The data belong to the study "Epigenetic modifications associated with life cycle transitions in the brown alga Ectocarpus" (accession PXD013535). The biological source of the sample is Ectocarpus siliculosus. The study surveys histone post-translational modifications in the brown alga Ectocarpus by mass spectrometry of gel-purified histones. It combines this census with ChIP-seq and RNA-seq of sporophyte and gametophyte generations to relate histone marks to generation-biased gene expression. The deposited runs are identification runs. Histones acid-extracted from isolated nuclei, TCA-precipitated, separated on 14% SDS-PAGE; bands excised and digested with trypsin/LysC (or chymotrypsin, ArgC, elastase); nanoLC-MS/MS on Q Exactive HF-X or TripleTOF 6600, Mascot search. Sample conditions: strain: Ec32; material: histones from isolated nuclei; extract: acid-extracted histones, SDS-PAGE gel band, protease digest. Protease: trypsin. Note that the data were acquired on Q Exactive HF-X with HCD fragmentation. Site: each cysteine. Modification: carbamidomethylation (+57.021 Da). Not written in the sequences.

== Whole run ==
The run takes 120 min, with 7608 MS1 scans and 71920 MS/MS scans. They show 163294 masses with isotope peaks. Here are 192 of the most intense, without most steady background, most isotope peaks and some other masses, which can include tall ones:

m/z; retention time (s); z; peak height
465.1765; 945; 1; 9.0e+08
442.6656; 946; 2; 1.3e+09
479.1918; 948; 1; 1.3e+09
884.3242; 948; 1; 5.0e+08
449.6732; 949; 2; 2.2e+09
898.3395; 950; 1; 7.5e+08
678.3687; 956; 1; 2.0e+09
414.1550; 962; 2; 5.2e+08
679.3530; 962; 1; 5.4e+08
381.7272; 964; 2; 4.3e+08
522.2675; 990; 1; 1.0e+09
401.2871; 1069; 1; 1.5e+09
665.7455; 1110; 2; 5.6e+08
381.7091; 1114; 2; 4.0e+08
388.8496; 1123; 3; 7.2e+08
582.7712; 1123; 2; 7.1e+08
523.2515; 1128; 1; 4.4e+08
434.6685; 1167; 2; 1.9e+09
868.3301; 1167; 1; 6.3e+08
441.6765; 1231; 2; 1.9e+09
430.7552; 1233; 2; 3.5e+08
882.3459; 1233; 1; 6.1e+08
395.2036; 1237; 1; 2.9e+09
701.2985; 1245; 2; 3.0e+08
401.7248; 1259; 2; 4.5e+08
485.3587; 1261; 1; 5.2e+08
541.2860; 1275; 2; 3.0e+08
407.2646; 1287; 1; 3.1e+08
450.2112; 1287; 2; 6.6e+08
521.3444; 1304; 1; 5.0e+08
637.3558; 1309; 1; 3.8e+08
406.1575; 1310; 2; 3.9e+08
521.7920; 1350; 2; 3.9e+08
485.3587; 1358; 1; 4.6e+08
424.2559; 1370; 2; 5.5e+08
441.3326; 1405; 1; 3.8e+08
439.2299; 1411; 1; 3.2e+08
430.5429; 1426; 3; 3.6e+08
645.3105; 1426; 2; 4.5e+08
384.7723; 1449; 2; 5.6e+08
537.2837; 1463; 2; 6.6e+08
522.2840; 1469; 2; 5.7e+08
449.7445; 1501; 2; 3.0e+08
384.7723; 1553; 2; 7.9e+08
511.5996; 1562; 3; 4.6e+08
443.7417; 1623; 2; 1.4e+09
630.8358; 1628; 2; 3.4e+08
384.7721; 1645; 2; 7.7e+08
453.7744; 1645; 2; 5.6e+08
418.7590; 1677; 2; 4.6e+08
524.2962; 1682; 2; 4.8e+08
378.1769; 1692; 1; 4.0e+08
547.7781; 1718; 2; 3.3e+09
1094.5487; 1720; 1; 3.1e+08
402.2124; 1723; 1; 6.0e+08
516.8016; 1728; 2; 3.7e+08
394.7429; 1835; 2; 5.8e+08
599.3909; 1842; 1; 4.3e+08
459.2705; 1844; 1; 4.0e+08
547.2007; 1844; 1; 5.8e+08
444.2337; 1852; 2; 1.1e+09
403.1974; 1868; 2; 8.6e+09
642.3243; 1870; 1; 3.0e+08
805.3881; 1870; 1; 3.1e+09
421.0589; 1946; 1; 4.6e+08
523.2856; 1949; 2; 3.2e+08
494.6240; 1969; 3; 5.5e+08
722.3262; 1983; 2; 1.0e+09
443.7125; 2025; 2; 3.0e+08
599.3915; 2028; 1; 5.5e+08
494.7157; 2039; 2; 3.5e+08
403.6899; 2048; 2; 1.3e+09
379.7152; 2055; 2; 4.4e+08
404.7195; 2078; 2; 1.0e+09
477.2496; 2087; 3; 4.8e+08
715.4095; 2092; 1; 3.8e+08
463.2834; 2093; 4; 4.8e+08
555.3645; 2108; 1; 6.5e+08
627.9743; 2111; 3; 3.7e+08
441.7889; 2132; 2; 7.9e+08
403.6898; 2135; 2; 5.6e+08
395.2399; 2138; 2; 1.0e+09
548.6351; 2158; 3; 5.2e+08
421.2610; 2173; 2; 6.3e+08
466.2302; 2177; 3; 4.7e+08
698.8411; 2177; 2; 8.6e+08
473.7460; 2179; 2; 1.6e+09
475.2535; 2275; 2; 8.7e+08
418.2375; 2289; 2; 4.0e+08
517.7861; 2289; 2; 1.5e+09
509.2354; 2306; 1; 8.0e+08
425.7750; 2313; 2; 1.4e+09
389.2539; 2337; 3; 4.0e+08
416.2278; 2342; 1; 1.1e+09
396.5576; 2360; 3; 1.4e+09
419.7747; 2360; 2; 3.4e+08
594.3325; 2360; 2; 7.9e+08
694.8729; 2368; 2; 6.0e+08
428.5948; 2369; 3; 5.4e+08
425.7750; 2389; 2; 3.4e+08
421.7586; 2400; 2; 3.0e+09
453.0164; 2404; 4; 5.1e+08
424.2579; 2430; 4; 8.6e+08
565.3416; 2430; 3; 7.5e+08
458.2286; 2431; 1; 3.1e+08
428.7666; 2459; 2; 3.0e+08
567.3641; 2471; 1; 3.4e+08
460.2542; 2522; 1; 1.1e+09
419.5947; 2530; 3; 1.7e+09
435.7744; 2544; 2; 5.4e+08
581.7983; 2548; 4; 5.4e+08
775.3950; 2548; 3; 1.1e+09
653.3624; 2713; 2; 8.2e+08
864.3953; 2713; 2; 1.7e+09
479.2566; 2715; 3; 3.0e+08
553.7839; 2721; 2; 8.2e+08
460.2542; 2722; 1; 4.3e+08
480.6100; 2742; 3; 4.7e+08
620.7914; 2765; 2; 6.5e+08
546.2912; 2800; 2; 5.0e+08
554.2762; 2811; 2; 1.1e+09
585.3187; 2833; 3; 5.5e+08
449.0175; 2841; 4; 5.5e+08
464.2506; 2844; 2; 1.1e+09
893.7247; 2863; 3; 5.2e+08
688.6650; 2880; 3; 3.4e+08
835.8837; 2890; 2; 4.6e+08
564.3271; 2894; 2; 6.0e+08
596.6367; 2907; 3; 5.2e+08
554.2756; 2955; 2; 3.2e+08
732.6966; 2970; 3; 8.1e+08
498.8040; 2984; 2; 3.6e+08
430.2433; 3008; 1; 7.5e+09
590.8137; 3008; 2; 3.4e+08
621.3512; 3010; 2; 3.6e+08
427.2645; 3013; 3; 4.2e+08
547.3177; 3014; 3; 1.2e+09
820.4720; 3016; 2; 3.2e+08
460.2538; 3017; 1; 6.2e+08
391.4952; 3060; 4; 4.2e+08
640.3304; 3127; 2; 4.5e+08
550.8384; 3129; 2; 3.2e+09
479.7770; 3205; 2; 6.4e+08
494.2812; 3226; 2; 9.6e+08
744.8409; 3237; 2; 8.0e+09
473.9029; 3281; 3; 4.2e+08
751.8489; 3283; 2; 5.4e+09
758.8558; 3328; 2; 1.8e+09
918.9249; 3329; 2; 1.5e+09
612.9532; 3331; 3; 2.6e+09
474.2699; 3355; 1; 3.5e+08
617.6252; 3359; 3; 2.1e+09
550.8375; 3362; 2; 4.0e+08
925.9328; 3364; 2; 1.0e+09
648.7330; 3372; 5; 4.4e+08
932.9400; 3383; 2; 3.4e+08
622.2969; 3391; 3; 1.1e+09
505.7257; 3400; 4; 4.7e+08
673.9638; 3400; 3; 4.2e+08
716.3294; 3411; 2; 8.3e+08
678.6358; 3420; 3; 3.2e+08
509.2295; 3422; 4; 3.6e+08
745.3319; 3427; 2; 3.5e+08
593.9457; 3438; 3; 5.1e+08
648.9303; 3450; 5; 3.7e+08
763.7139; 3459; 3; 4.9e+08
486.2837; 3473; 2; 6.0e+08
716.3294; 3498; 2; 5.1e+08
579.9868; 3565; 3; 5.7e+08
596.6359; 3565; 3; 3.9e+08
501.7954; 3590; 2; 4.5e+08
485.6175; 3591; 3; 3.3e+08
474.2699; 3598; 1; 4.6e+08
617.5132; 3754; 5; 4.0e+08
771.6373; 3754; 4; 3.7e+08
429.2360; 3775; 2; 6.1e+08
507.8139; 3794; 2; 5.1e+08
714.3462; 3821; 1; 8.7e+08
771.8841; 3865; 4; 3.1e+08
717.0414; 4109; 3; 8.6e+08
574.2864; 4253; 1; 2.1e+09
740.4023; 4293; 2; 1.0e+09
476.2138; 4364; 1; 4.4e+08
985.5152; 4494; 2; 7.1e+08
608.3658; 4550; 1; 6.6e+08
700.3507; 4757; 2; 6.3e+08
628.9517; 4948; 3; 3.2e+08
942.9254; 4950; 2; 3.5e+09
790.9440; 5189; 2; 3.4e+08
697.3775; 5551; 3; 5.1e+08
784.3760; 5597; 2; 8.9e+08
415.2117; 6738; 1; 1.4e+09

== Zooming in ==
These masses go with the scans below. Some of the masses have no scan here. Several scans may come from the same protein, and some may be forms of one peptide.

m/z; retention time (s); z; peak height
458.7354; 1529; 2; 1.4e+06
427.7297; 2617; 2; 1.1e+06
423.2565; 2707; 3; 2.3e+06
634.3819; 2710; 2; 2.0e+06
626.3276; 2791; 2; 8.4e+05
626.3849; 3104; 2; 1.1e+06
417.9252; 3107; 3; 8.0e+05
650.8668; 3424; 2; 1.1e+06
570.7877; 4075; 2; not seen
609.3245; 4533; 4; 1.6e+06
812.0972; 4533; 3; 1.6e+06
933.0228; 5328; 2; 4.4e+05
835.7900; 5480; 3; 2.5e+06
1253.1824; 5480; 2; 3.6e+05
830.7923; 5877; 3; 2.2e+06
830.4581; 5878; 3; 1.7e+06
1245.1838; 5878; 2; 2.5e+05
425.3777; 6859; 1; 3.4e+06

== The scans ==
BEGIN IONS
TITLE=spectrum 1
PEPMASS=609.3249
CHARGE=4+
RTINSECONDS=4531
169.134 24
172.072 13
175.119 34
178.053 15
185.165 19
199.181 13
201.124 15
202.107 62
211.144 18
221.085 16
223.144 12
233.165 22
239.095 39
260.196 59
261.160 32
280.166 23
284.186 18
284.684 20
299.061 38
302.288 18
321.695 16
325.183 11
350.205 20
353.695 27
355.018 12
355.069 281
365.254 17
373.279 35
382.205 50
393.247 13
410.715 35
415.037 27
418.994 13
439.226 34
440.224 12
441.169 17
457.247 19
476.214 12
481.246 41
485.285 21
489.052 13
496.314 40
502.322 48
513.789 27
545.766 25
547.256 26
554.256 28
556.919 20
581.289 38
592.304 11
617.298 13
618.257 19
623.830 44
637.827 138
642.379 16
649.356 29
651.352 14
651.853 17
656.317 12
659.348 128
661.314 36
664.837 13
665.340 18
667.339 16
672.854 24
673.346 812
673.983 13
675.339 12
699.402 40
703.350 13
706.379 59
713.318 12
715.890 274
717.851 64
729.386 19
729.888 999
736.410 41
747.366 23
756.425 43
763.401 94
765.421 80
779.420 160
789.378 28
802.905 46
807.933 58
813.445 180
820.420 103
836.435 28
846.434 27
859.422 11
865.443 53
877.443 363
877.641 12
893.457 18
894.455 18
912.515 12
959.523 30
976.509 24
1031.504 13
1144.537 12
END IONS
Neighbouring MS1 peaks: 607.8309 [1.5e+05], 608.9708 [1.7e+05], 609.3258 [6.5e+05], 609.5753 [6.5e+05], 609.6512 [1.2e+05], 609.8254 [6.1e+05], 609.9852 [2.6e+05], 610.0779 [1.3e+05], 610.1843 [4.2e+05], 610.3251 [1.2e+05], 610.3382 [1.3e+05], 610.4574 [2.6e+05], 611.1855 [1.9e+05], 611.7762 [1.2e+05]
Annotated peaks: 729.89 b13^2+, 673.35 b12^2+, 877.44 y9, 813.45 y9-CH4SO, 779.42 b14^2+, 637.83 b11^2+, 820.42 y8, 763.40 y7, 706.38 y6, 260.20 y2, 807.93 b15^2+, 382.21 y7^2+, 502.32 y4, 756.43 y8-CH4SO, 481.25 b8^2+, 699.40 y7-CH4SO, 581.29 b10^2+, 410.72 y8^2+, 373.28 y3, 439.23 y9^2+, 261.16 int. LF, 649.36 y5, 836.44 b16^2+, 353.70 y6^2+, 545.77 b9^2+, 976.51 y10, 233.17 int. LF-CO, 350.21 y7-CH4SO^2+, 893.46 b18^2+, 665.34 b12-NH3^2+ M+1, 321.70 y6-CH4SO^2+, 642.38 y6-CH4SO, 172.07 int. GGG, 664.84 b12-NH3^2+, 1031.50 b20^2+, 1144.54 b10-NH3, 912.52 y10-CH4SO, 325.18 y5^2+
Top candidate: GLFDTRRDEALALVGGGGM(ox)ELLK (confidence 99%)

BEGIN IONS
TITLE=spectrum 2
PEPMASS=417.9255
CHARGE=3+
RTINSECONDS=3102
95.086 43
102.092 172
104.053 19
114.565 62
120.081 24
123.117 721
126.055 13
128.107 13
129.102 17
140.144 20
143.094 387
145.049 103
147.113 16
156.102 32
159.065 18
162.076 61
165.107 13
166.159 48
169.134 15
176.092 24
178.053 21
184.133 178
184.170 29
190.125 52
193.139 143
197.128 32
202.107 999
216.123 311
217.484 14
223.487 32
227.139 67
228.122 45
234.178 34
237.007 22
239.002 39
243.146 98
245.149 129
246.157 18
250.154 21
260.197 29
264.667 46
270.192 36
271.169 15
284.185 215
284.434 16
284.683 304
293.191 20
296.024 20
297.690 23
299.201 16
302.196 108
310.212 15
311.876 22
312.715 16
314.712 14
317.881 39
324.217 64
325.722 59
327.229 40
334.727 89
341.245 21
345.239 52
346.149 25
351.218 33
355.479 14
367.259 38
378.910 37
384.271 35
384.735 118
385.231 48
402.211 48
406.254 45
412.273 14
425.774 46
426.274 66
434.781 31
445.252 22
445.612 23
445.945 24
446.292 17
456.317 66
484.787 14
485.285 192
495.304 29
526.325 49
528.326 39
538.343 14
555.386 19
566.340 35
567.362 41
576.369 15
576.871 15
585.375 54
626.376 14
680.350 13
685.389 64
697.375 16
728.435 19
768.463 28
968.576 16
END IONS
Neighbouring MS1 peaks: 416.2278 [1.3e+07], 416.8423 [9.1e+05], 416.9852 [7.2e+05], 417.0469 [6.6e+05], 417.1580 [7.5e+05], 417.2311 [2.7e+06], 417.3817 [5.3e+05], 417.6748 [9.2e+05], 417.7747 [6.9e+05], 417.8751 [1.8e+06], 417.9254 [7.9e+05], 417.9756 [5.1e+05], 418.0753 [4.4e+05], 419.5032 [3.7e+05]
Annotated peaks: 456.32 y4, 270.19 b2, 566.34 b5, 260.20 y2, 495.30 b4, 104.05 Imm-M, 555.39 y5, 129.10 y1-H2O, 697.38 b6, 147.11 y1, 538.34 a5, 680.35 b6-NH3
Top candidate: RLPQAMVPVLK (confidence 90%)

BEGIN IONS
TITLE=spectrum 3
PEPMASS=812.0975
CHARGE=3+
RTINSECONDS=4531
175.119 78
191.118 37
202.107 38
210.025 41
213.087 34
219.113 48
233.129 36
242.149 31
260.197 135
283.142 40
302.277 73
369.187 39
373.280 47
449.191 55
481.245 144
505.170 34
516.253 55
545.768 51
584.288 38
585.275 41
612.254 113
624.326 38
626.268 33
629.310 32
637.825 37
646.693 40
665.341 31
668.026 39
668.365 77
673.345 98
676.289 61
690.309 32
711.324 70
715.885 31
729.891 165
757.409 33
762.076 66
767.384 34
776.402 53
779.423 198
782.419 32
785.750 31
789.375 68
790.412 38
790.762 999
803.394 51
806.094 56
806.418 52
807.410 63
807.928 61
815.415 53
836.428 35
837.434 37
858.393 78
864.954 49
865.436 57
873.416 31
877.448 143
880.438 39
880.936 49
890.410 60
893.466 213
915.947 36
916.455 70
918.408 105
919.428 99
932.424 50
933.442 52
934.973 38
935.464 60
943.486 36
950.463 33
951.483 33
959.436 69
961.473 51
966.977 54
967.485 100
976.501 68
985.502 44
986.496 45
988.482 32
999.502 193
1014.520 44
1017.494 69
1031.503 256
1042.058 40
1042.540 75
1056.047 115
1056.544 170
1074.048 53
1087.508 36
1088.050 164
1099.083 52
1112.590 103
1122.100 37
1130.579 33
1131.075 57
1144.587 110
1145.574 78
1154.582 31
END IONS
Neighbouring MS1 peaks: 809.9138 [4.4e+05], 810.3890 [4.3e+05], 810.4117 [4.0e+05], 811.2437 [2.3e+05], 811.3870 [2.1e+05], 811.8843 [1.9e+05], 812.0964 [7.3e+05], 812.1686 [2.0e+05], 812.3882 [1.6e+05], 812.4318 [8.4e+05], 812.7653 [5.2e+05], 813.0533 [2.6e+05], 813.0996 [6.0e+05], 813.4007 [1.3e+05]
The same neutral mass as scan 1, in a different charge state and at about the same time. Recurring here: that scan's b14^2+, b15^2+, b18^2+, b20^2+, y2, y3, y9 and y10.
Annotated peaks: 790.76 prec-CH4SO^3+, 1031.50 b20^2+, 893.47 b18^2+, 779.42 b14^2+, 729.89 b13^2+, 1088.05 b21^2+, 481.25 b8^2+, 877.45 y9, 260.20 y2, 1144.59 b22^2+, 967.49 b19^2+ M+1, 673.35 b12^2+, 976.50 y10, 807.93 b15^2+, 806.09 prec-H2O^3+, 966.98 b19^2+, 806.42 prec-NH3^3+, 803.39 y8-NH3, 545.77 b9^2+, 961.47 b8, 864.95 b17^2+, 373.28 y3, 637.83 b11^2+, 943.49 b8-H2O, 629.31 b11-NH3^2+
Top candidate: GLFDTRRDEALALVGGGGM(ox)ELLK (confidence 99%)

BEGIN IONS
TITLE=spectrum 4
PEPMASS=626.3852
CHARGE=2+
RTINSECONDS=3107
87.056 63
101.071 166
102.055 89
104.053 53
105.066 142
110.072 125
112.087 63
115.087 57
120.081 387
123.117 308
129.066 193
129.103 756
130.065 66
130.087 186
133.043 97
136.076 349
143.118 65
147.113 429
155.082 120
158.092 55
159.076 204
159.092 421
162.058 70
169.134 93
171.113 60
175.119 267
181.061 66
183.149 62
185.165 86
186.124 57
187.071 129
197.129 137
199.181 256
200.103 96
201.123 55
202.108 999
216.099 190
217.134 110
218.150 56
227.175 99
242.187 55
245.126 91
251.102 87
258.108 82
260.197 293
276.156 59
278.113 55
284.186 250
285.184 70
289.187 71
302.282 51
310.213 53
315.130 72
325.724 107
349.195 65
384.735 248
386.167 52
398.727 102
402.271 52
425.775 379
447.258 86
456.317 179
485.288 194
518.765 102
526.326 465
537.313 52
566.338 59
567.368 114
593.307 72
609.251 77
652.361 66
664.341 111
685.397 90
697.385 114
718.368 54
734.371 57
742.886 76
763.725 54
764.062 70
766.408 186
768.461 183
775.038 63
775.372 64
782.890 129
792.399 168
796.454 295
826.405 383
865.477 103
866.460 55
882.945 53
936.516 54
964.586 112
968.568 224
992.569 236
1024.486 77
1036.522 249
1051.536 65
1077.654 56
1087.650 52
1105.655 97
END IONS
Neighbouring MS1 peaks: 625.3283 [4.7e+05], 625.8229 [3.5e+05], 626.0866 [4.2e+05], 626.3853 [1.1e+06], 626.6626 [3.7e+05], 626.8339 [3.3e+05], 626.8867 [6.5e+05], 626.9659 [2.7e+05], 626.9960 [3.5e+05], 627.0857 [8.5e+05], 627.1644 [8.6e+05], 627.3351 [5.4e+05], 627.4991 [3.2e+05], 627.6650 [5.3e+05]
The same neutral mass as scan 2, at another charge and at about the same time. The peaks in common include that scan's b5, b6, y1, y2 and y4.
Annotated peaks: 129.10 y1-H2O, 147.11 y1, 796.45 b7, 260.20 y2, 992.57 b9, 130.09 y1-NH3, 456.32 y4, 101.07 Imm-Q, 697.39 b6, 398.73 b7^2+, 1105.66 b10, 447.26 b8^2+, 349.20 b6^2+, 112.09 Imm-R-NH3, 566.34 b5, 1077.65 a10, 242.19 y2-H2O, 104.05 Imm-M, 1087.65 b10-H2O
Top candidate: RLPQAMVPVLK (confidence 98%)
Likely co-fragmented peptide: SQPFQAFAAER, charge 2, m/z 626.31; its peaks: 175.12 y1, 216.10 b2, 593.31 y5, 664.34 y6, 792.40 y7, 1036.52 y9

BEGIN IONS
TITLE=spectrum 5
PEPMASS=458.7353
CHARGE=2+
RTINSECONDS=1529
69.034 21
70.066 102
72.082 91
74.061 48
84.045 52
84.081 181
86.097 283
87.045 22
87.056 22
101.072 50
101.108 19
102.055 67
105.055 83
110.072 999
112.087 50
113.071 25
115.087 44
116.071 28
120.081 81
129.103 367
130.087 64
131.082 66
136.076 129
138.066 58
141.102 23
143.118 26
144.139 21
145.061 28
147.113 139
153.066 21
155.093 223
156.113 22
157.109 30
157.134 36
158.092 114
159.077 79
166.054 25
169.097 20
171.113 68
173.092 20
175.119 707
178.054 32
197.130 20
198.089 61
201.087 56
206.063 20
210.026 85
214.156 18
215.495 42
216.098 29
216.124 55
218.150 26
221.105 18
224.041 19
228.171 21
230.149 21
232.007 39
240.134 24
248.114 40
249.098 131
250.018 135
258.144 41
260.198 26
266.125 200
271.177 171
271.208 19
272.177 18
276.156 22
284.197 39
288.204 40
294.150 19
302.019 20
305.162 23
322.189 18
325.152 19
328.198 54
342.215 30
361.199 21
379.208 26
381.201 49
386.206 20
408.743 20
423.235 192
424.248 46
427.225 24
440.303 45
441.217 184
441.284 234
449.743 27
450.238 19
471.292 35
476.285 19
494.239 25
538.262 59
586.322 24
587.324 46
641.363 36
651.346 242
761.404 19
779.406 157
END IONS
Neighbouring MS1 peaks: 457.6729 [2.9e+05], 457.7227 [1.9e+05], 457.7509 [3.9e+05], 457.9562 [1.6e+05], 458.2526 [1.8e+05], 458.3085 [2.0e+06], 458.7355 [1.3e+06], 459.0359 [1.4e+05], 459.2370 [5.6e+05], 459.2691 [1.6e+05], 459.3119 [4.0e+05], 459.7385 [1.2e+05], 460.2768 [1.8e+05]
Annotated peaks: 110.07 Imm-H, 175.12 y1, 86.10 Imm-L/I, 651.35 y5, 266.13 b2, 423.24 y3, 779.41 y6, 249.10 b2-NH3, 158.09 y1-NH3, 120.08 Imm-F, 538.26 y4, 84.05 Imm-Q-NH3, 101.07 Imm-Q, 112.09 Imm-R-NH3, 381.20 y6-H2O^2+, 74.06 Imm-T, 248.11 b2-H2O, 157.11 y1-H2O, 379.21 b3, 494.24 b4, 305.16 y2-NH3, 361.20 b3-H2O, 322.19 y2
Top candidate: HQLDTFR (confidence 99%)

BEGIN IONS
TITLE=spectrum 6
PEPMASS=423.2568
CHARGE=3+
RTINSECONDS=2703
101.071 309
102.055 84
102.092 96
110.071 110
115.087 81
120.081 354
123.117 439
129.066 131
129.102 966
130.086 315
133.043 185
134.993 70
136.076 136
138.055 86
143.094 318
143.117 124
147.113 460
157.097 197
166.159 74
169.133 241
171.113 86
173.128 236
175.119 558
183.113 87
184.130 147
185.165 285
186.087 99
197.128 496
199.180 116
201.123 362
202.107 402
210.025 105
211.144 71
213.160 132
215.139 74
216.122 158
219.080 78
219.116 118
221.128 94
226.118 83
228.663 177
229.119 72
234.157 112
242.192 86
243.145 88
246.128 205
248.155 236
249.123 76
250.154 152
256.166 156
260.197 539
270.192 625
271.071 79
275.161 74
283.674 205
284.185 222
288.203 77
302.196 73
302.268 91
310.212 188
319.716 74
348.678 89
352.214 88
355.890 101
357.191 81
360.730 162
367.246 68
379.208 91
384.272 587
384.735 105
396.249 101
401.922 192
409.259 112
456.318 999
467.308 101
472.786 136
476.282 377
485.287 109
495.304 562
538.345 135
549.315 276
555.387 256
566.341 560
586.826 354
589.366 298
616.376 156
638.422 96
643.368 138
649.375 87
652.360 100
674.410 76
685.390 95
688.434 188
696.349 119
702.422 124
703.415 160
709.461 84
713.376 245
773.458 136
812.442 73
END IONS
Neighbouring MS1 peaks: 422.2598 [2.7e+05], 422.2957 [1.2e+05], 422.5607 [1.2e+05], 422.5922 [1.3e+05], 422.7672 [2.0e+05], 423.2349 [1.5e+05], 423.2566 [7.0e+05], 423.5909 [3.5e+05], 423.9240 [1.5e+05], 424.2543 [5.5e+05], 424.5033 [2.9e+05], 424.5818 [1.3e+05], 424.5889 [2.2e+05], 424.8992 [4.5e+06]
Against scan 4, the neutral mass is about 15.99 Da heavier. Shared peaks include that scan's b5, y1, y2 and y4. Shifted by that mass, divided by the ion's charge: scan 4's b6 to 713.38, b6^2+ to 357.19, b7 to 812.44.
Annotated peaks: 456.32 y4, 129.10 y1-H2O, 270.19 b2, 495.30 b4, 566.34 b5, 175.12 b3-H2O^2+, 260.20 y2, 147.11 y1, 130.09 y1-NH3, 101.07 Imm-Q, 549.32 b5-NH3, 555.39 y5, 713.38 b6, 248.16 b4^2+, 283.67 b5^2+, 401.92 prec-CH4SO^3+, 310.21 int. PVL, 228.66 y4^2+, 773.46 y7, 538.35 a5, 702.42 y6, 696.35 b6-NH3, 467.31 a4, 638.42 y6-CH4SO, 685.39 y6-NH3, 348.68 b6-NH3^2+, 649.38 b6-CH4SO, 709.46 y7-CH4SO, 357.19 b6^2+, 275.16 b5-NH3^2+, 812.44 b7, 367.25 b3
Top candidate: RLPQAM(ox)VPVLK (confidence 99%)

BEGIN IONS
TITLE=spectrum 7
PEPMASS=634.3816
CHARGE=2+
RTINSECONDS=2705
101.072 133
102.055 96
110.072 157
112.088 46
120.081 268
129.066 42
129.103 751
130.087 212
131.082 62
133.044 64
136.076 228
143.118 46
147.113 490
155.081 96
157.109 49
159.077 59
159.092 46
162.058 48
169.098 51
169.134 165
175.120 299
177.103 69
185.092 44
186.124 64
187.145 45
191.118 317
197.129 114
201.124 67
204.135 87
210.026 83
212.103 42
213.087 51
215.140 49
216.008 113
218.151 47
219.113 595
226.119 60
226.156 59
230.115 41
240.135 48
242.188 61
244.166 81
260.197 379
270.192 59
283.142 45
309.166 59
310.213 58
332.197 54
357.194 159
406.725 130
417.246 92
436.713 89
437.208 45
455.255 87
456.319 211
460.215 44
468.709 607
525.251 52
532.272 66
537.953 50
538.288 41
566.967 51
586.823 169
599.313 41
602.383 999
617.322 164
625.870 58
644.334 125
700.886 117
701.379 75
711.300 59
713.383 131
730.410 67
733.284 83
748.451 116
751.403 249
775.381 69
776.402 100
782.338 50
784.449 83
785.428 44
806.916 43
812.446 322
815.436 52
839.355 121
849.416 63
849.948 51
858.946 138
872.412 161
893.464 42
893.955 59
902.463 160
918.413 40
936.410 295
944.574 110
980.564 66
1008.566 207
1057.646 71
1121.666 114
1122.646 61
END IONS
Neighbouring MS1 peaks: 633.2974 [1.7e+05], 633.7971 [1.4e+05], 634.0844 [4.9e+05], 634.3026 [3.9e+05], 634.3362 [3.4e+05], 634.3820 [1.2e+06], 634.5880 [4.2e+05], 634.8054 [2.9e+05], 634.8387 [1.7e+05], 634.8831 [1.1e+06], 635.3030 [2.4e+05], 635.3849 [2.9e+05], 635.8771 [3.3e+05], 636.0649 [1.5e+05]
The same neutral mass as scan 6, at another charge and at about the same time. Shared peaks include that scan's b2, b6, b6^2+, b7, y1, y2 and y4.
Annotated peaks: 602.38 prec-CH4SO^2+, 129.10 y1-H2O, 147.11 y1, 260.20 y2, 812.45 b7, 130.09 y1-NH3, 456.32 y4, 1008.57 b9, 357.19 b6^2+, 101.07 Imm-Q, 713.38 b6, 406.73 b7^2+, 748.45 b7-CH4SO, 944.57 b9-CH4SO, 455.26 b8^2+, 784.45 a7, 1057.65 b10-CH4SO, 242.19 y2-H2O, 270.19 b2, 625.87 prec-NH3^2+, 112.09 Imm-R-NH3
Top candidate: RLPQAM(ox)VPVLK (confidence 99%)
Likely co-fragmented peptide: TGKTTQISSQTIDQKLRDDLER, charge 4, m/z 634.09; its peaks: 159.08 b2, 175.12 y1, 417.25 y3, 532.27 y4, 617.32 b6, 730.41 b7

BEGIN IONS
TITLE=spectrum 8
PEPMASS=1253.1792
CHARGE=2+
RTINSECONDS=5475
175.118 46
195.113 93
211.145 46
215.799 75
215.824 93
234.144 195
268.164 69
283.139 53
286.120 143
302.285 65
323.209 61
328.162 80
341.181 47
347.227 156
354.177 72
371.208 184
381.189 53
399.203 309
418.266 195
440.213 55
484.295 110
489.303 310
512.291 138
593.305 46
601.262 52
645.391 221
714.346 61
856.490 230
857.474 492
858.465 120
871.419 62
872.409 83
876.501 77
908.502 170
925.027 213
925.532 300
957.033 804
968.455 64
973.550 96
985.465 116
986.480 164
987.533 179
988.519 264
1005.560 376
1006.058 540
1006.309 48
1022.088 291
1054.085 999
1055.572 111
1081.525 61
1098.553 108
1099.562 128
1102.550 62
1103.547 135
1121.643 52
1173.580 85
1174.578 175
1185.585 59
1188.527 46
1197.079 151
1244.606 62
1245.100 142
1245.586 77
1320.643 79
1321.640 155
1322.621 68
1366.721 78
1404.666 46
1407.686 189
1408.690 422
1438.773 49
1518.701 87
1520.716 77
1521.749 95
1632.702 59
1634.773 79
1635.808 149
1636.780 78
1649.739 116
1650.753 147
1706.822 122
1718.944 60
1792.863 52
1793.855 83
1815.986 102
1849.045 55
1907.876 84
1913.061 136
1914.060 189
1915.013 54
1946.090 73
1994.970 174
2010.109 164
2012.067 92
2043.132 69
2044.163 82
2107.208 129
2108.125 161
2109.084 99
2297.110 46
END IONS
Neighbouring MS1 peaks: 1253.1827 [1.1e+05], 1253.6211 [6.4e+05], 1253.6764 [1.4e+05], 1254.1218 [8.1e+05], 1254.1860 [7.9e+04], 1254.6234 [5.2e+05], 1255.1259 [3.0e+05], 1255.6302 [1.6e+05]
Annotated peaks: 1054.09 y20^2+, 957.03 y18^2+, 1006.06 y19^2+ M+1, 1005.56 y19^2+, 399.20 b6, 925.53 y18-CH4SO^2+ M+1, 1022.09 y20-CH4SO^2+, 925.03 y18-CH4SO^2+, 1914.06 y18 M+1, 908.50 y17^2+, 2010.11 y19, 1913.06 y18, 1815.99 y17, 328.16 b5, 1366.72 y12, 876.50 y17-CH4SO^2+, 1718.94 y16, 381.19 b6-H2O, 1121.64 y9, 593.31 b8, 175.12 y1
Top candidate: AAGAGAPPPPPLAASSAPLTYVM(ox)LLR (confidence 90%)

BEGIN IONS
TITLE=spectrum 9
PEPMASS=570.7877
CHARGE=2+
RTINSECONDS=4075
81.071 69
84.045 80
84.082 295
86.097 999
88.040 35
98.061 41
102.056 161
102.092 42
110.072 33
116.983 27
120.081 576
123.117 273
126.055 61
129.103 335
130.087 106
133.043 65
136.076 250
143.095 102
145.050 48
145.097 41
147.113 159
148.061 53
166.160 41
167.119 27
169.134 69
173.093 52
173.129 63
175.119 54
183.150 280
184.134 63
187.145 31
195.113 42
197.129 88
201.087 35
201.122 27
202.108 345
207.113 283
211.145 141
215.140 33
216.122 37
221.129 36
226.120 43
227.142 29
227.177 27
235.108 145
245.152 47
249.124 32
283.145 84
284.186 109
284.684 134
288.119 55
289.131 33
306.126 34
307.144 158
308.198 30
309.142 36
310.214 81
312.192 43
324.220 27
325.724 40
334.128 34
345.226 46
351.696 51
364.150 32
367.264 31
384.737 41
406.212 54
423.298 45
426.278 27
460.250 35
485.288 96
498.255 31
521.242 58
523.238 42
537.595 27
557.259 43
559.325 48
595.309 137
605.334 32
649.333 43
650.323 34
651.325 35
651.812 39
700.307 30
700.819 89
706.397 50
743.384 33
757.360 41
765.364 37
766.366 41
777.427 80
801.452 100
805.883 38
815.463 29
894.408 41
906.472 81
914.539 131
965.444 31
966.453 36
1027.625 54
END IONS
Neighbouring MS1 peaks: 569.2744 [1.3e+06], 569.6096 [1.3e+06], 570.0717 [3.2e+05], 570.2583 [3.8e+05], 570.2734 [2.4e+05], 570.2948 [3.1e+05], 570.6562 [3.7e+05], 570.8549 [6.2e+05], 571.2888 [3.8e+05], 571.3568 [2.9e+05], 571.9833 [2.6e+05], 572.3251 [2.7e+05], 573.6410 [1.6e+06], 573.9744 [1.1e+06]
Annotated peaks: 120.08 Imm-F, 207.11 a2, 102.06 Imm-E, 235.11 b2, 906.47 y8, 84.05 Imm-E-H2O, 777.43 y7, 175.12 y1, 706.40 y6, 559.33 y5, 345.23 y3, 966.45 b9, 460.25 y4, 88.04 Imm-D, 364.15 b3
Top candidate: SFEAFVDAVR (confidence 99%)

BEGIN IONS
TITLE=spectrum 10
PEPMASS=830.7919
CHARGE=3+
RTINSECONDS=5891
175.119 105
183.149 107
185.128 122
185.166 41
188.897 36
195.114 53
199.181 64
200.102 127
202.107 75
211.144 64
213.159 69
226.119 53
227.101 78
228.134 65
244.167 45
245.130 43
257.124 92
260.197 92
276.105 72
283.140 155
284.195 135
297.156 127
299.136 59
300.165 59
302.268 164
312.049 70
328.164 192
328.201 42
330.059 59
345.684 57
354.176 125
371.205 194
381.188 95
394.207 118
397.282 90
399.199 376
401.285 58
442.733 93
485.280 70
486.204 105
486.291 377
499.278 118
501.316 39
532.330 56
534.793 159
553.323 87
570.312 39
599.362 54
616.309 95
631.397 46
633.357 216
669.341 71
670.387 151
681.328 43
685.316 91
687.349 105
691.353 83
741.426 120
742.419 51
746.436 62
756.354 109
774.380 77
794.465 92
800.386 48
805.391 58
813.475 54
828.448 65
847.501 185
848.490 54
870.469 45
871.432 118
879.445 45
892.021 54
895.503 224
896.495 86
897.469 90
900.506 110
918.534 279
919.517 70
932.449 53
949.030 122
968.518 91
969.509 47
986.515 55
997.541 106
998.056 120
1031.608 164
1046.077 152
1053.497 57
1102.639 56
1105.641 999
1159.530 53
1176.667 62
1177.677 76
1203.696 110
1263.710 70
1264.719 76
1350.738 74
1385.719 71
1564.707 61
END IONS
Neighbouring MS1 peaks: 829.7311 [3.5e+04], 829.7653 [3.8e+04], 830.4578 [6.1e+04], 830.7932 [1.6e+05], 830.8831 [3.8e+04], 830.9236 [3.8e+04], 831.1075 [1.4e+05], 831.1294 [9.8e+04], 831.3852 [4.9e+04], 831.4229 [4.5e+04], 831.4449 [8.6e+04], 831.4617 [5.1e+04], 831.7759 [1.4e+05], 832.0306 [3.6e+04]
Annotated peaks: 1105.64 y9, 399.20 b6, 895.50 y7, 371.21 a6, 328.16 b5, 1046.08 y20^2+, 200.10 b3, 297.16 int. AGAP, 949.03 y18^2+, 900.51 y17^2+, 997.54 b12, 175.12 y1, 381.19 b6-H2O, 794.47 y6, 257.12 int. AGAG, 553.32 y9^2+, 1177.68 y10 M+1, 1264.72 y11 M+1, 1350.74 y12, 1263.71 y11, 1176.67 y10, 300.17 a5, 401.29 y3, 532.33 y4, 226.12 int. GAP, 631.40 y5
Top candidate: AAGAGAPPPPPLAASSAPLTYVMLLR selected as M+1 (confidence 99%)

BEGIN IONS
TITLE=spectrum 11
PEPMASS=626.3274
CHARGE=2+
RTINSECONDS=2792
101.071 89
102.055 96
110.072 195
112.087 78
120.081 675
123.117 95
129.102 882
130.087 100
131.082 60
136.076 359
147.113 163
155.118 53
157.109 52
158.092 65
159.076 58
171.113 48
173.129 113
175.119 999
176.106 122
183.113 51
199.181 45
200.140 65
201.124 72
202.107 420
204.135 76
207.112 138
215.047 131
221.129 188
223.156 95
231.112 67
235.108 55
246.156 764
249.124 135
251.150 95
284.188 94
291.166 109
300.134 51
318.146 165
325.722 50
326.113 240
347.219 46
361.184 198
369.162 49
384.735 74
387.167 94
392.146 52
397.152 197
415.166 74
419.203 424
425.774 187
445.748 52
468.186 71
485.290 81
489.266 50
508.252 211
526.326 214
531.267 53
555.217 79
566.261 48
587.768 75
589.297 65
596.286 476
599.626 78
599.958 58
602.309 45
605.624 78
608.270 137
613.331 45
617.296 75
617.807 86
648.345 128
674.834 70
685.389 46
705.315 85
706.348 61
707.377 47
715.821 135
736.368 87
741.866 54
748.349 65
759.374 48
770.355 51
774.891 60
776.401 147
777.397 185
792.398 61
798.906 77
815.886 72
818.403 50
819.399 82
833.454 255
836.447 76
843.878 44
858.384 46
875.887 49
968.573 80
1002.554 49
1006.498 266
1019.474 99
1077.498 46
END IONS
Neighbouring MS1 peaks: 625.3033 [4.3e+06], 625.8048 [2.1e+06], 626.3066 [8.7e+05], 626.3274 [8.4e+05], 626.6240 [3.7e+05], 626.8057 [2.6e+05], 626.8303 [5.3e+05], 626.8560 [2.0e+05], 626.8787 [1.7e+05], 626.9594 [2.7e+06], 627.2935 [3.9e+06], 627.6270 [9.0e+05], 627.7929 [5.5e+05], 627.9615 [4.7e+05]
Annotated peaks: 175.12 y1, 246.16 y2, 120.08 Imm-F, 419.20 b3, 136.08 Imm-Y, 1006.50 b8, 833.45 y7, 361.18 y3, 112.09 Imm-R-NH3, 158.09 y1-NH3, 792.40 b6, 157.11 y1-H2O
Top candidate: RFDPIYVDAR (confidence 95%)
Likely co-fragmented peptide: KFEDIDTFM(ox)KGMESGK, charge 3, m/z 626.96; its peaks: 147.11 y1, 204.14 y2, 291.17 y3, 608.27 y6, 736.37 y7, 748.35 b6

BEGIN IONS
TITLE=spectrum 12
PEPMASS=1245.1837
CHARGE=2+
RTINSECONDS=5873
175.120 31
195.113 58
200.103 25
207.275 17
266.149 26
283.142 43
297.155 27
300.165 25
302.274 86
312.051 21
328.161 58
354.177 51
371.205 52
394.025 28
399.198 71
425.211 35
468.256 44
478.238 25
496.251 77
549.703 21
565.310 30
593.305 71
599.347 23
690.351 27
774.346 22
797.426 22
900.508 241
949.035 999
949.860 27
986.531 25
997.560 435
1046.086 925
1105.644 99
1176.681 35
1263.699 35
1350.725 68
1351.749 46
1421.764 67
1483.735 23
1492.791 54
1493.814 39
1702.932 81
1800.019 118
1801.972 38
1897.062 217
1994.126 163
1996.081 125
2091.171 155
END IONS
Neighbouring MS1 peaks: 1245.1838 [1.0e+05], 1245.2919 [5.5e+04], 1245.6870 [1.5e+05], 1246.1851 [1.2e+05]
Against scan 8, this peptide measures about 15.99 Da lighter. Shared peaks include that scan's b5, b6, b8 and y1. Shifted by that mass, divided by the ion's charge: scan 8's y9 to 1105.64, y17 to 1800.02, y17^2+ to 900.51, y18 to 1897.06, y18^2+ to 949.04.
Annotated peaks: 949.04 y18^2+, 1046.09 y20^2+, 900.51 y17^2+, 1897.06 y18, 1994.13 y19, 2091.17 y20, 1800.02 y17, 1105.64 y9, 496.25 b7, 399.20 b6, 593.31 b8, 328.16 b5, 195.11 int. PP, 371.21 a6, 468.26 a7, 1176.68 y10, 175.12 y1, 565.31 a8, 297.16 int. AGAP, 690.35 b9, 266.15 int. APP, 300.17 a5, 478.24 b7-H2O, 200.10 b3
Top candidate: AAGAGAPPPPPLAASSAPLTYVMLLR (confidence 98%)

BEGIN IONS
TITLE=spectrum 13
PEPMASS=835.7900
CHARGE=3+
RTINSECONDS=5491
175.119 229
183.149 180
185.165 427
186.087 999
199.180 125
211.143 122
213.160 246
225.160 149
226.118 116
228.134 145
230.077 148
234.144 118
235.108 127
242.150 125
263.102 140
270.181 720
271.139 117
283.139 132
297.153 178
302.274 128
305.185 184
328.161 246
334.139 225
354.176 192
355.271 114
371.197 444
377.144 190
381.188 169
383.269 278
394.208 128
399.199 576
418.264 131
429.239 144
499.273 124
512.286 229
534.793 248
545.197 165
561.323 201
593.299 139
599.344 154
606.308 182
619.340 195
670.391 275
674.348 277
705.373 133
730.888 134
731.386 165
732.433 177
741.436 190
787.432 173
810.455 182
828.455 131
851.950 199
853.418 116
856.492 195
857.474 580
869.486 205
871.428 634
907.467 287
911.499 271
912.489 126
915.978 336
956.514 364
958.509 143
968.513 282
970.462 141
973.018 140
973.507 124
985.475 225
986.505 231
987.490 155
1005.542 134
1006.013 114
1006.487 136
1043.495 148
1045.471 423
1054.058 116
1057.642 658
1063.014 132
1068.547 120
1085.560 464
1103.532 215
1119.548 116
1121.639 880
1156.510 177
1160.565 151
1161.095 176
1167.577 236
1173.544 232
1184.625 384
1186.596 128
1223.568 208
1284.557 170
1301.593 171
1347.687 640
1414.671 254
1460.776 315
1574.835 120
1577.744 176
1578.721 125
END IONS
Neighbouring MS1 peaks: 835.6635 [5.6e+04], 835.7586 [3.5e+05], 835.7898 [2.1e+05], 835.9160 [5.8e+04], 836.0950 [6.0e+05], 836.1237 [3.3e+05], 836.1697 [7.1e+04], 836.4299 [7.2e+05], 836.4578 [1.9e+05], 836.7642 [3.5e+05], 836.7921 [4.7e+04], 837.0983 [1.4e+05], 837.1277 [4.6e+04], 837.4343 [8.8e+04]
The same neutral mass as scan 8, at another charge and at about the same time. The peaks in common include scan 8's b5, b6, b8, y1 and y9.
Annotated peaks: 1121.64 y9, 1057.64 y9-CH4SO, 399.20 b6, 911.50 y7, 328.16 b5, 175.12 y1, 561.32 y9^2+, 810.46 y6, 381.19 b6-H2O, 593.30 b8, 271.14 b4
Top candidate: AAGAGAPPPPPLAASSAPLTYVM(ox)LLR (confidence 90%)

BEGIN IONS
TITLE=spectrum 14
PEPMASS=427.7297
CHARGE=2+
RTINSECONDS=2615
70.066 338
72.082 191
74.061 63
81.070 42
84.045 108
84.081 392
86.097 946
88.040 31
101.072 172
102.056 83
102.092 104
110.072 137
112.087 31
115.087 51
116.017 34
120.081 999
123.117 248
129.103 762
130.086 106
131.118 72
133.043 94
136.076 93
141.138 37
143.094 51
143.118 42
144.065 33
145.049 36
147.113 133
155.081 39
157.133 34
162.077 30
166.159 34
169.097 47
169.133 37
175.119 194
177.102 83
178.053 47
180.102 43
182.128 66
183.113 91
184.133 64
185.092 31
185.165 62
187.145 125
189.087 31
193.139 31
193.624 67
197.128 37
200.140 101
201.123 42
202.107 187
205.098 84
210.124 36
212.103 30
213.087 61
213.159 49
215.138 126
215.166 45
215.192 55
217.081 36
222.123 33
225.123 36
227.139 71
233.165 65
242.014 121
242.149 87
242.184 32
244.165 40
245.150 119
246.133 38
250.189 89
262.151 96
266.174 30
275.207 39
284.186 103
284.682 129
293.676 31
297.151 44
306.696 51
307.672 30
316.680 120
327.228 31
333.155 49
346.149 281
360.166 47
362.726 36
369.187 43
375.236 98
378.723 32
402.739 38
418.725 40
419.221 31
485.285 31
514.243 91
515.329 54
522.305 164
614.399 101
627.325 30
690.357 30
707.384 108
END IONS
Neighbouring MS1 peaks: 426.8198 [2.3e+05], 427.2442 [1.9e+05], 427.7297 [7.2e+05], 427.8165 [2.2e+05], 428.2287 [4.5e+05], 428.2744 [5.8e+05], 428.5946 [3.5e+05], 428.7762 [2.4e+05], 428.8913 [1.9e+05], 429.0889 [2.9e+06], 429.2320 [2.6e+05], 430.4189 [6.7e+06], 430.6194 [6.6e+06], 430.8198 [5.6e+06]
Annotated peaks: 120.08 Imm-F, 86.10 Imm-L/I, 175.12 y1, 101.07 Imm-Q, 522.31 y4, 316.68 y5-H2O^2+, 707.38 y6, 84.05 Imm-Q-NH3, 375.24 y3, 262.15 y2, 205.10 b2, 177.10 a2, 333.16 b3, 418.73 prec-H2O^2+, 112.09 Imm-R-NH3, 419.22 prec-NH3^2+, 690.36 y6-NH3
Top candidate: FGQFISR (confidence 99%)

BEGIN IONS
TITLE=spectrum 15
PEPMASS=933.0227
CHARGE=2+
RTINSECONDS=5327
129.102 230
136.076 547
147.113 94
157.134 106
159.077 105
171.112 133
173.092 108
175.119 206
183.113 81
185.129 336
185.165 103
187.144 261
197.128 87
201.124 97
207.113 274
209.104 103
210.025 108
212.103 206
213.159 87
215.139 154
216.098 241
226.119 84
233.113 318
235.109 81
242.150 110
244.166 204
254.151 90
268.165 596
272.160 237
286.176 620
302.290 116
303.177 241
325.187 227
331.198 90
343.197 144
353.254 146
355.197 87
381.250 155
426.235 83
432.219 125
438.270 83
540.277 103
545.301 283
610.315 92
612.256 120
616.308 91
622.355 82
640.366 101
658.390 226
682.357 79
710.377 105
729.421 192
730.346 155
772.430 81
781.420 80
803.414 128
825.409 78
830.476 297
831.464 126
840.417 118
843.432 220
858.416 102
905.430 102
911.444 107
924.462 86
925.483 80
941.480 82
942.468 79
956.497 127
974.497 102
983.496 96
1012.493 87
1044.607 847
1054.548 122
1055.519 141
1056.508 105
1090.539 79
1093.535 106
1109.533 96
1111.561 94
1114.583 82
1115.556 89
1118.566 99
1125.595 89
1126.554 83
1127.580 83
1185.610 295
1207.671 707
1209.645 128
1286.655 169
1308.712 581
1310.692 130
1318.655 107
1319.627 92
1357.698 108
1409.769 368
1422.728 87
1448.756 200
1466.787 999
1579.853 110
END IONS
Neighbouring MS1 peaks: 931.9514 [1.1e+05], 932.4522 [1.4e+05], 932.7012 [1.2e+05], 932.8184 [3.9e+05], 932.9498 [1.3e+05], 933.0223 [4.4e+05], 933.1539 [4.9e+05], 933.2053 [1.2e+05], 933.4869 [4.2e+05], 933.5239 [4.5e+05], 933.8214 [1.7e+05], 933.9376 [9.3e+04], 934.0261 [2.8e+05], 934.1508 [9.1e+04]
Annotated peaks: 1466.79 y14, 1044.61 y10, 1207.67 b12, 286.18 b3, 268.17 b3-H2O, 1308.71 y12, 136.08 Imm-Y, 1409.77 y13, 185.13 b2, 830.48 y8, 545.30 y5, 187.14 int. TI-CO, 303.18 y3, 272.16 int. TIG, 175.12 y1, 1448.76 y14-H2O, 729.42 y7, 381.25 b4-H2O, 215.14 int. TI, 343.20 int. ATIG, 171.11 int. IG, 432.22 y4, 1579.85 y15, 173.09 int. AT, 157.13 a2, 159.08 int. GT, 640.37 b7-H2O, 254.15 int. TIG-H2O, 197.13 int. TI-H2O, 438.27 b5-H2O, 781.42 y15-H2O^2+
Top candidate: LATIGTTYLTTAILEAGR (confidence 99%)

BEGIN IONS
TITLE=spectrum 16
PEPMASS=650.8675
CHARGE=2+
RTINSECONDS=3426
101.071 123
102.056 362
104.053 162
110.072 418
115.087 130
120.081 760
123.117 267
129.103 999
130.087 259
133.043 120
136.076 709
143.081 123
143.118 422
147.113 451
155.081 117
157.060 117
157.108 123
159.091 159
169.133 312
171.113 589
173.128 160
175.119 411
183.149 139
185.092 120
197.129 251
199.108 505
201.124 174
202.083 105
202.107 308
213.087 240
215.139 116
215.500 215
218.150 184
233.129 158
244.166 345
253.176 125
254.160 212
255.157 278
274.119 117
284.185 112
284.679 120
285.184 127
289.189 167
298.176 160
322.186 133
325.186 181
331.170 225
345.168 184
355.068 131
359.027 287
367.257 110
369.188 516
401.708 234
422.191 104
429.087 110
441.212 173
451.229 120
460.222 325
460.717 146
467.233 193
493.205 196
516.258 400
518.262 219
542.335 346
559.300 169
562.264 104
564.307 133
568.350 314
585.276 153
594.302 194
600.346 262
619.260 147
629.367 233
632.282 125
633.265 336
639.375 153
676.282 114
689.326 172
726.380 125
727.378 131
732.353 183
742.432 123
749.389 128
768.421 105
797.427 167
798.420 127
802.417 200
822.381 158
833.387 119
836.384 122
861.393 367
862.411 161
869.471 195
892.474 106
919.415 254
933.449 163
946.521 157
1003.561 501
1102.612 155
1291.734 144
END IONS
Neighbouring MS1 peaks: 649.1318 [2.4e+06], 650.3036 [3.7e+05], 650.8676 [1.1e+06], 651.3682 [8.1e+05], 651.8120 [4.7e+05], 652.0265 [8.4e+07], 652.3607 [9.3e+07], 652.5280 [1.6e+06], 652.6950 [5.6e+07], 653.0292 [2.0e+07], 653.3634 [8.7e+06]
Annotated peaks: 129.10 y1-H2O, 120.08 Imm-F, 171.11 a2, 199.11 b2, 1003.56 y11, 147.11 y1, 542.34 y6, 600.35 y13^2+, 130.09 y1-NH3, 629.37 y7, 218.15 y2, 325.19 int. PGVA, 201.12 y2-NH3, 289.19 y3, 298.18 b3, 946.52 y10, 1102.61 y12, 742.43 y8
Top candidate: TPVGGFLSPGVAAK (confidence 99%)

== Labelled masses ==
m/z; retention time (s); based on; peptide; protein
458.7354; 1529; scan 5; HQLDTFR; Gfo/Idh/MocA-like oxidoreductase N-terminal domain-containing protein (D8LHN4)
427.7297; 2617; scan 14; FGQFISR; CM-PDT-PDH
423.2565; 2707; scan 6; RLPQAM(ox)VPVLK; ABC1 atypical kinase-like domain-containing protein (D7FNF4)
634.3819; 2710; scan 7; RLPQAM(ox)VPVLK; ABC1 atypical kinase-like domain-containing protein (D7FNF4)
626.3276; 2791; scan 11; RFDPIYVDAR; Gfo/Idh/MocA-like oxidoreductase N-terminal domain-containing protein (D8LHN4)
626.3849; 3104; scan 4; RLPQAMVPVLK; ABC1 atypical kinase-like domain-containing protein (D7FNF4)
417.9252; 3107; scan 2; RLPQAMVPVLK; ABC1 atypical kinase-like domain-containing protein (D7FNF4)
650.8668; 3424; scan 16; TPVGGFLSPGVAAK; CM-PDT-PDH
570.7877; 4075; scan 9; SFEAFVDAVR; Gfo/Idh/MocA-like oxidoreductase N-terminal domain-containing protein (D8LHN4)
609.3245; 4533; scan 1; GLFDTRRDEALALVGGGGM(ox)ELLK; ABC1 atypical kinase-like domain-containing protein (D7FNF4)
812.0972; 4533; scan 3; GLFDTRRDEALALVGGGGM(ox)ELLK; ABC1 atypical kinase-like domain-containing protein (D7FNF4)
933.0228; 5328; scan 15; LATIGTTYLTTAILEAGR; Gfo/Idh/MocA-like oxidoreductase N-terminal domain-containing protein (D8LHN4)
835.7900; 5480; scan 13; AAGAGAPPPPPLAASSAPLTYVM(ox)LLR; ABC1 atypical kinase-like domain-containing protein (D7FNF4)
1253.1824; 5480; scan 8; AAGAGAPPPPPLAASSAPLTYVM(ox)LLR; ABC1 atypical kinase-like domain-containing protein (D7FNF4)
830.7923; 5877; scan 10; AAGAGAPPPPPLAASSAPLTYVMLLR selected as M+1; ABC1 atypical kinase-like domain-containing protein (D7FNF4)
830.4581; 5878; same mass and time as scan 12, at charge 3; AAGAGAPPPPPLAASSAPLTYVMLLR; ABC1 atypical kinase-like domain-containing protein (D7FNF4)
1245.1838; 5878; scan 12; AAGAGAPPPPPLAASSAPLTYVMLLR; ABC1 atypical kinase-like domain-containing protein (D7FNF4)
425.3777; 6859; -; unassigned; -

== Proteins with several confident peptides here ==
- Scans 1, 2, 3, 4, 6, 7, 8, 10, 12 and 13: 3 peptides of ABC1 atypical kinase-like domain-containing protein (Esi_0018_0015, D7FNF4). These scans cover residues 784-832 and 838-848 of its 933 residues.
- Scans 5, 9, 11 and 15: 4 peptides of Gfo/Idh/MocA-like oxidoreductase N-terminal domain-containing protein (Esi_0197_0044, D8LHN4). These scans cover residues 214-223, 244-250, 385-394 and 410-427 of its 457 residues.
- Scans 14 and 16: 2 peptides of Trifunctional Chorismate Mutase/Prephenate Dehydratase/Prephenate Dehydrogenase (CM-PDT-PDH, D8LBQ3). These scans cover residues 192-205 and 382-388 of its 729 residues.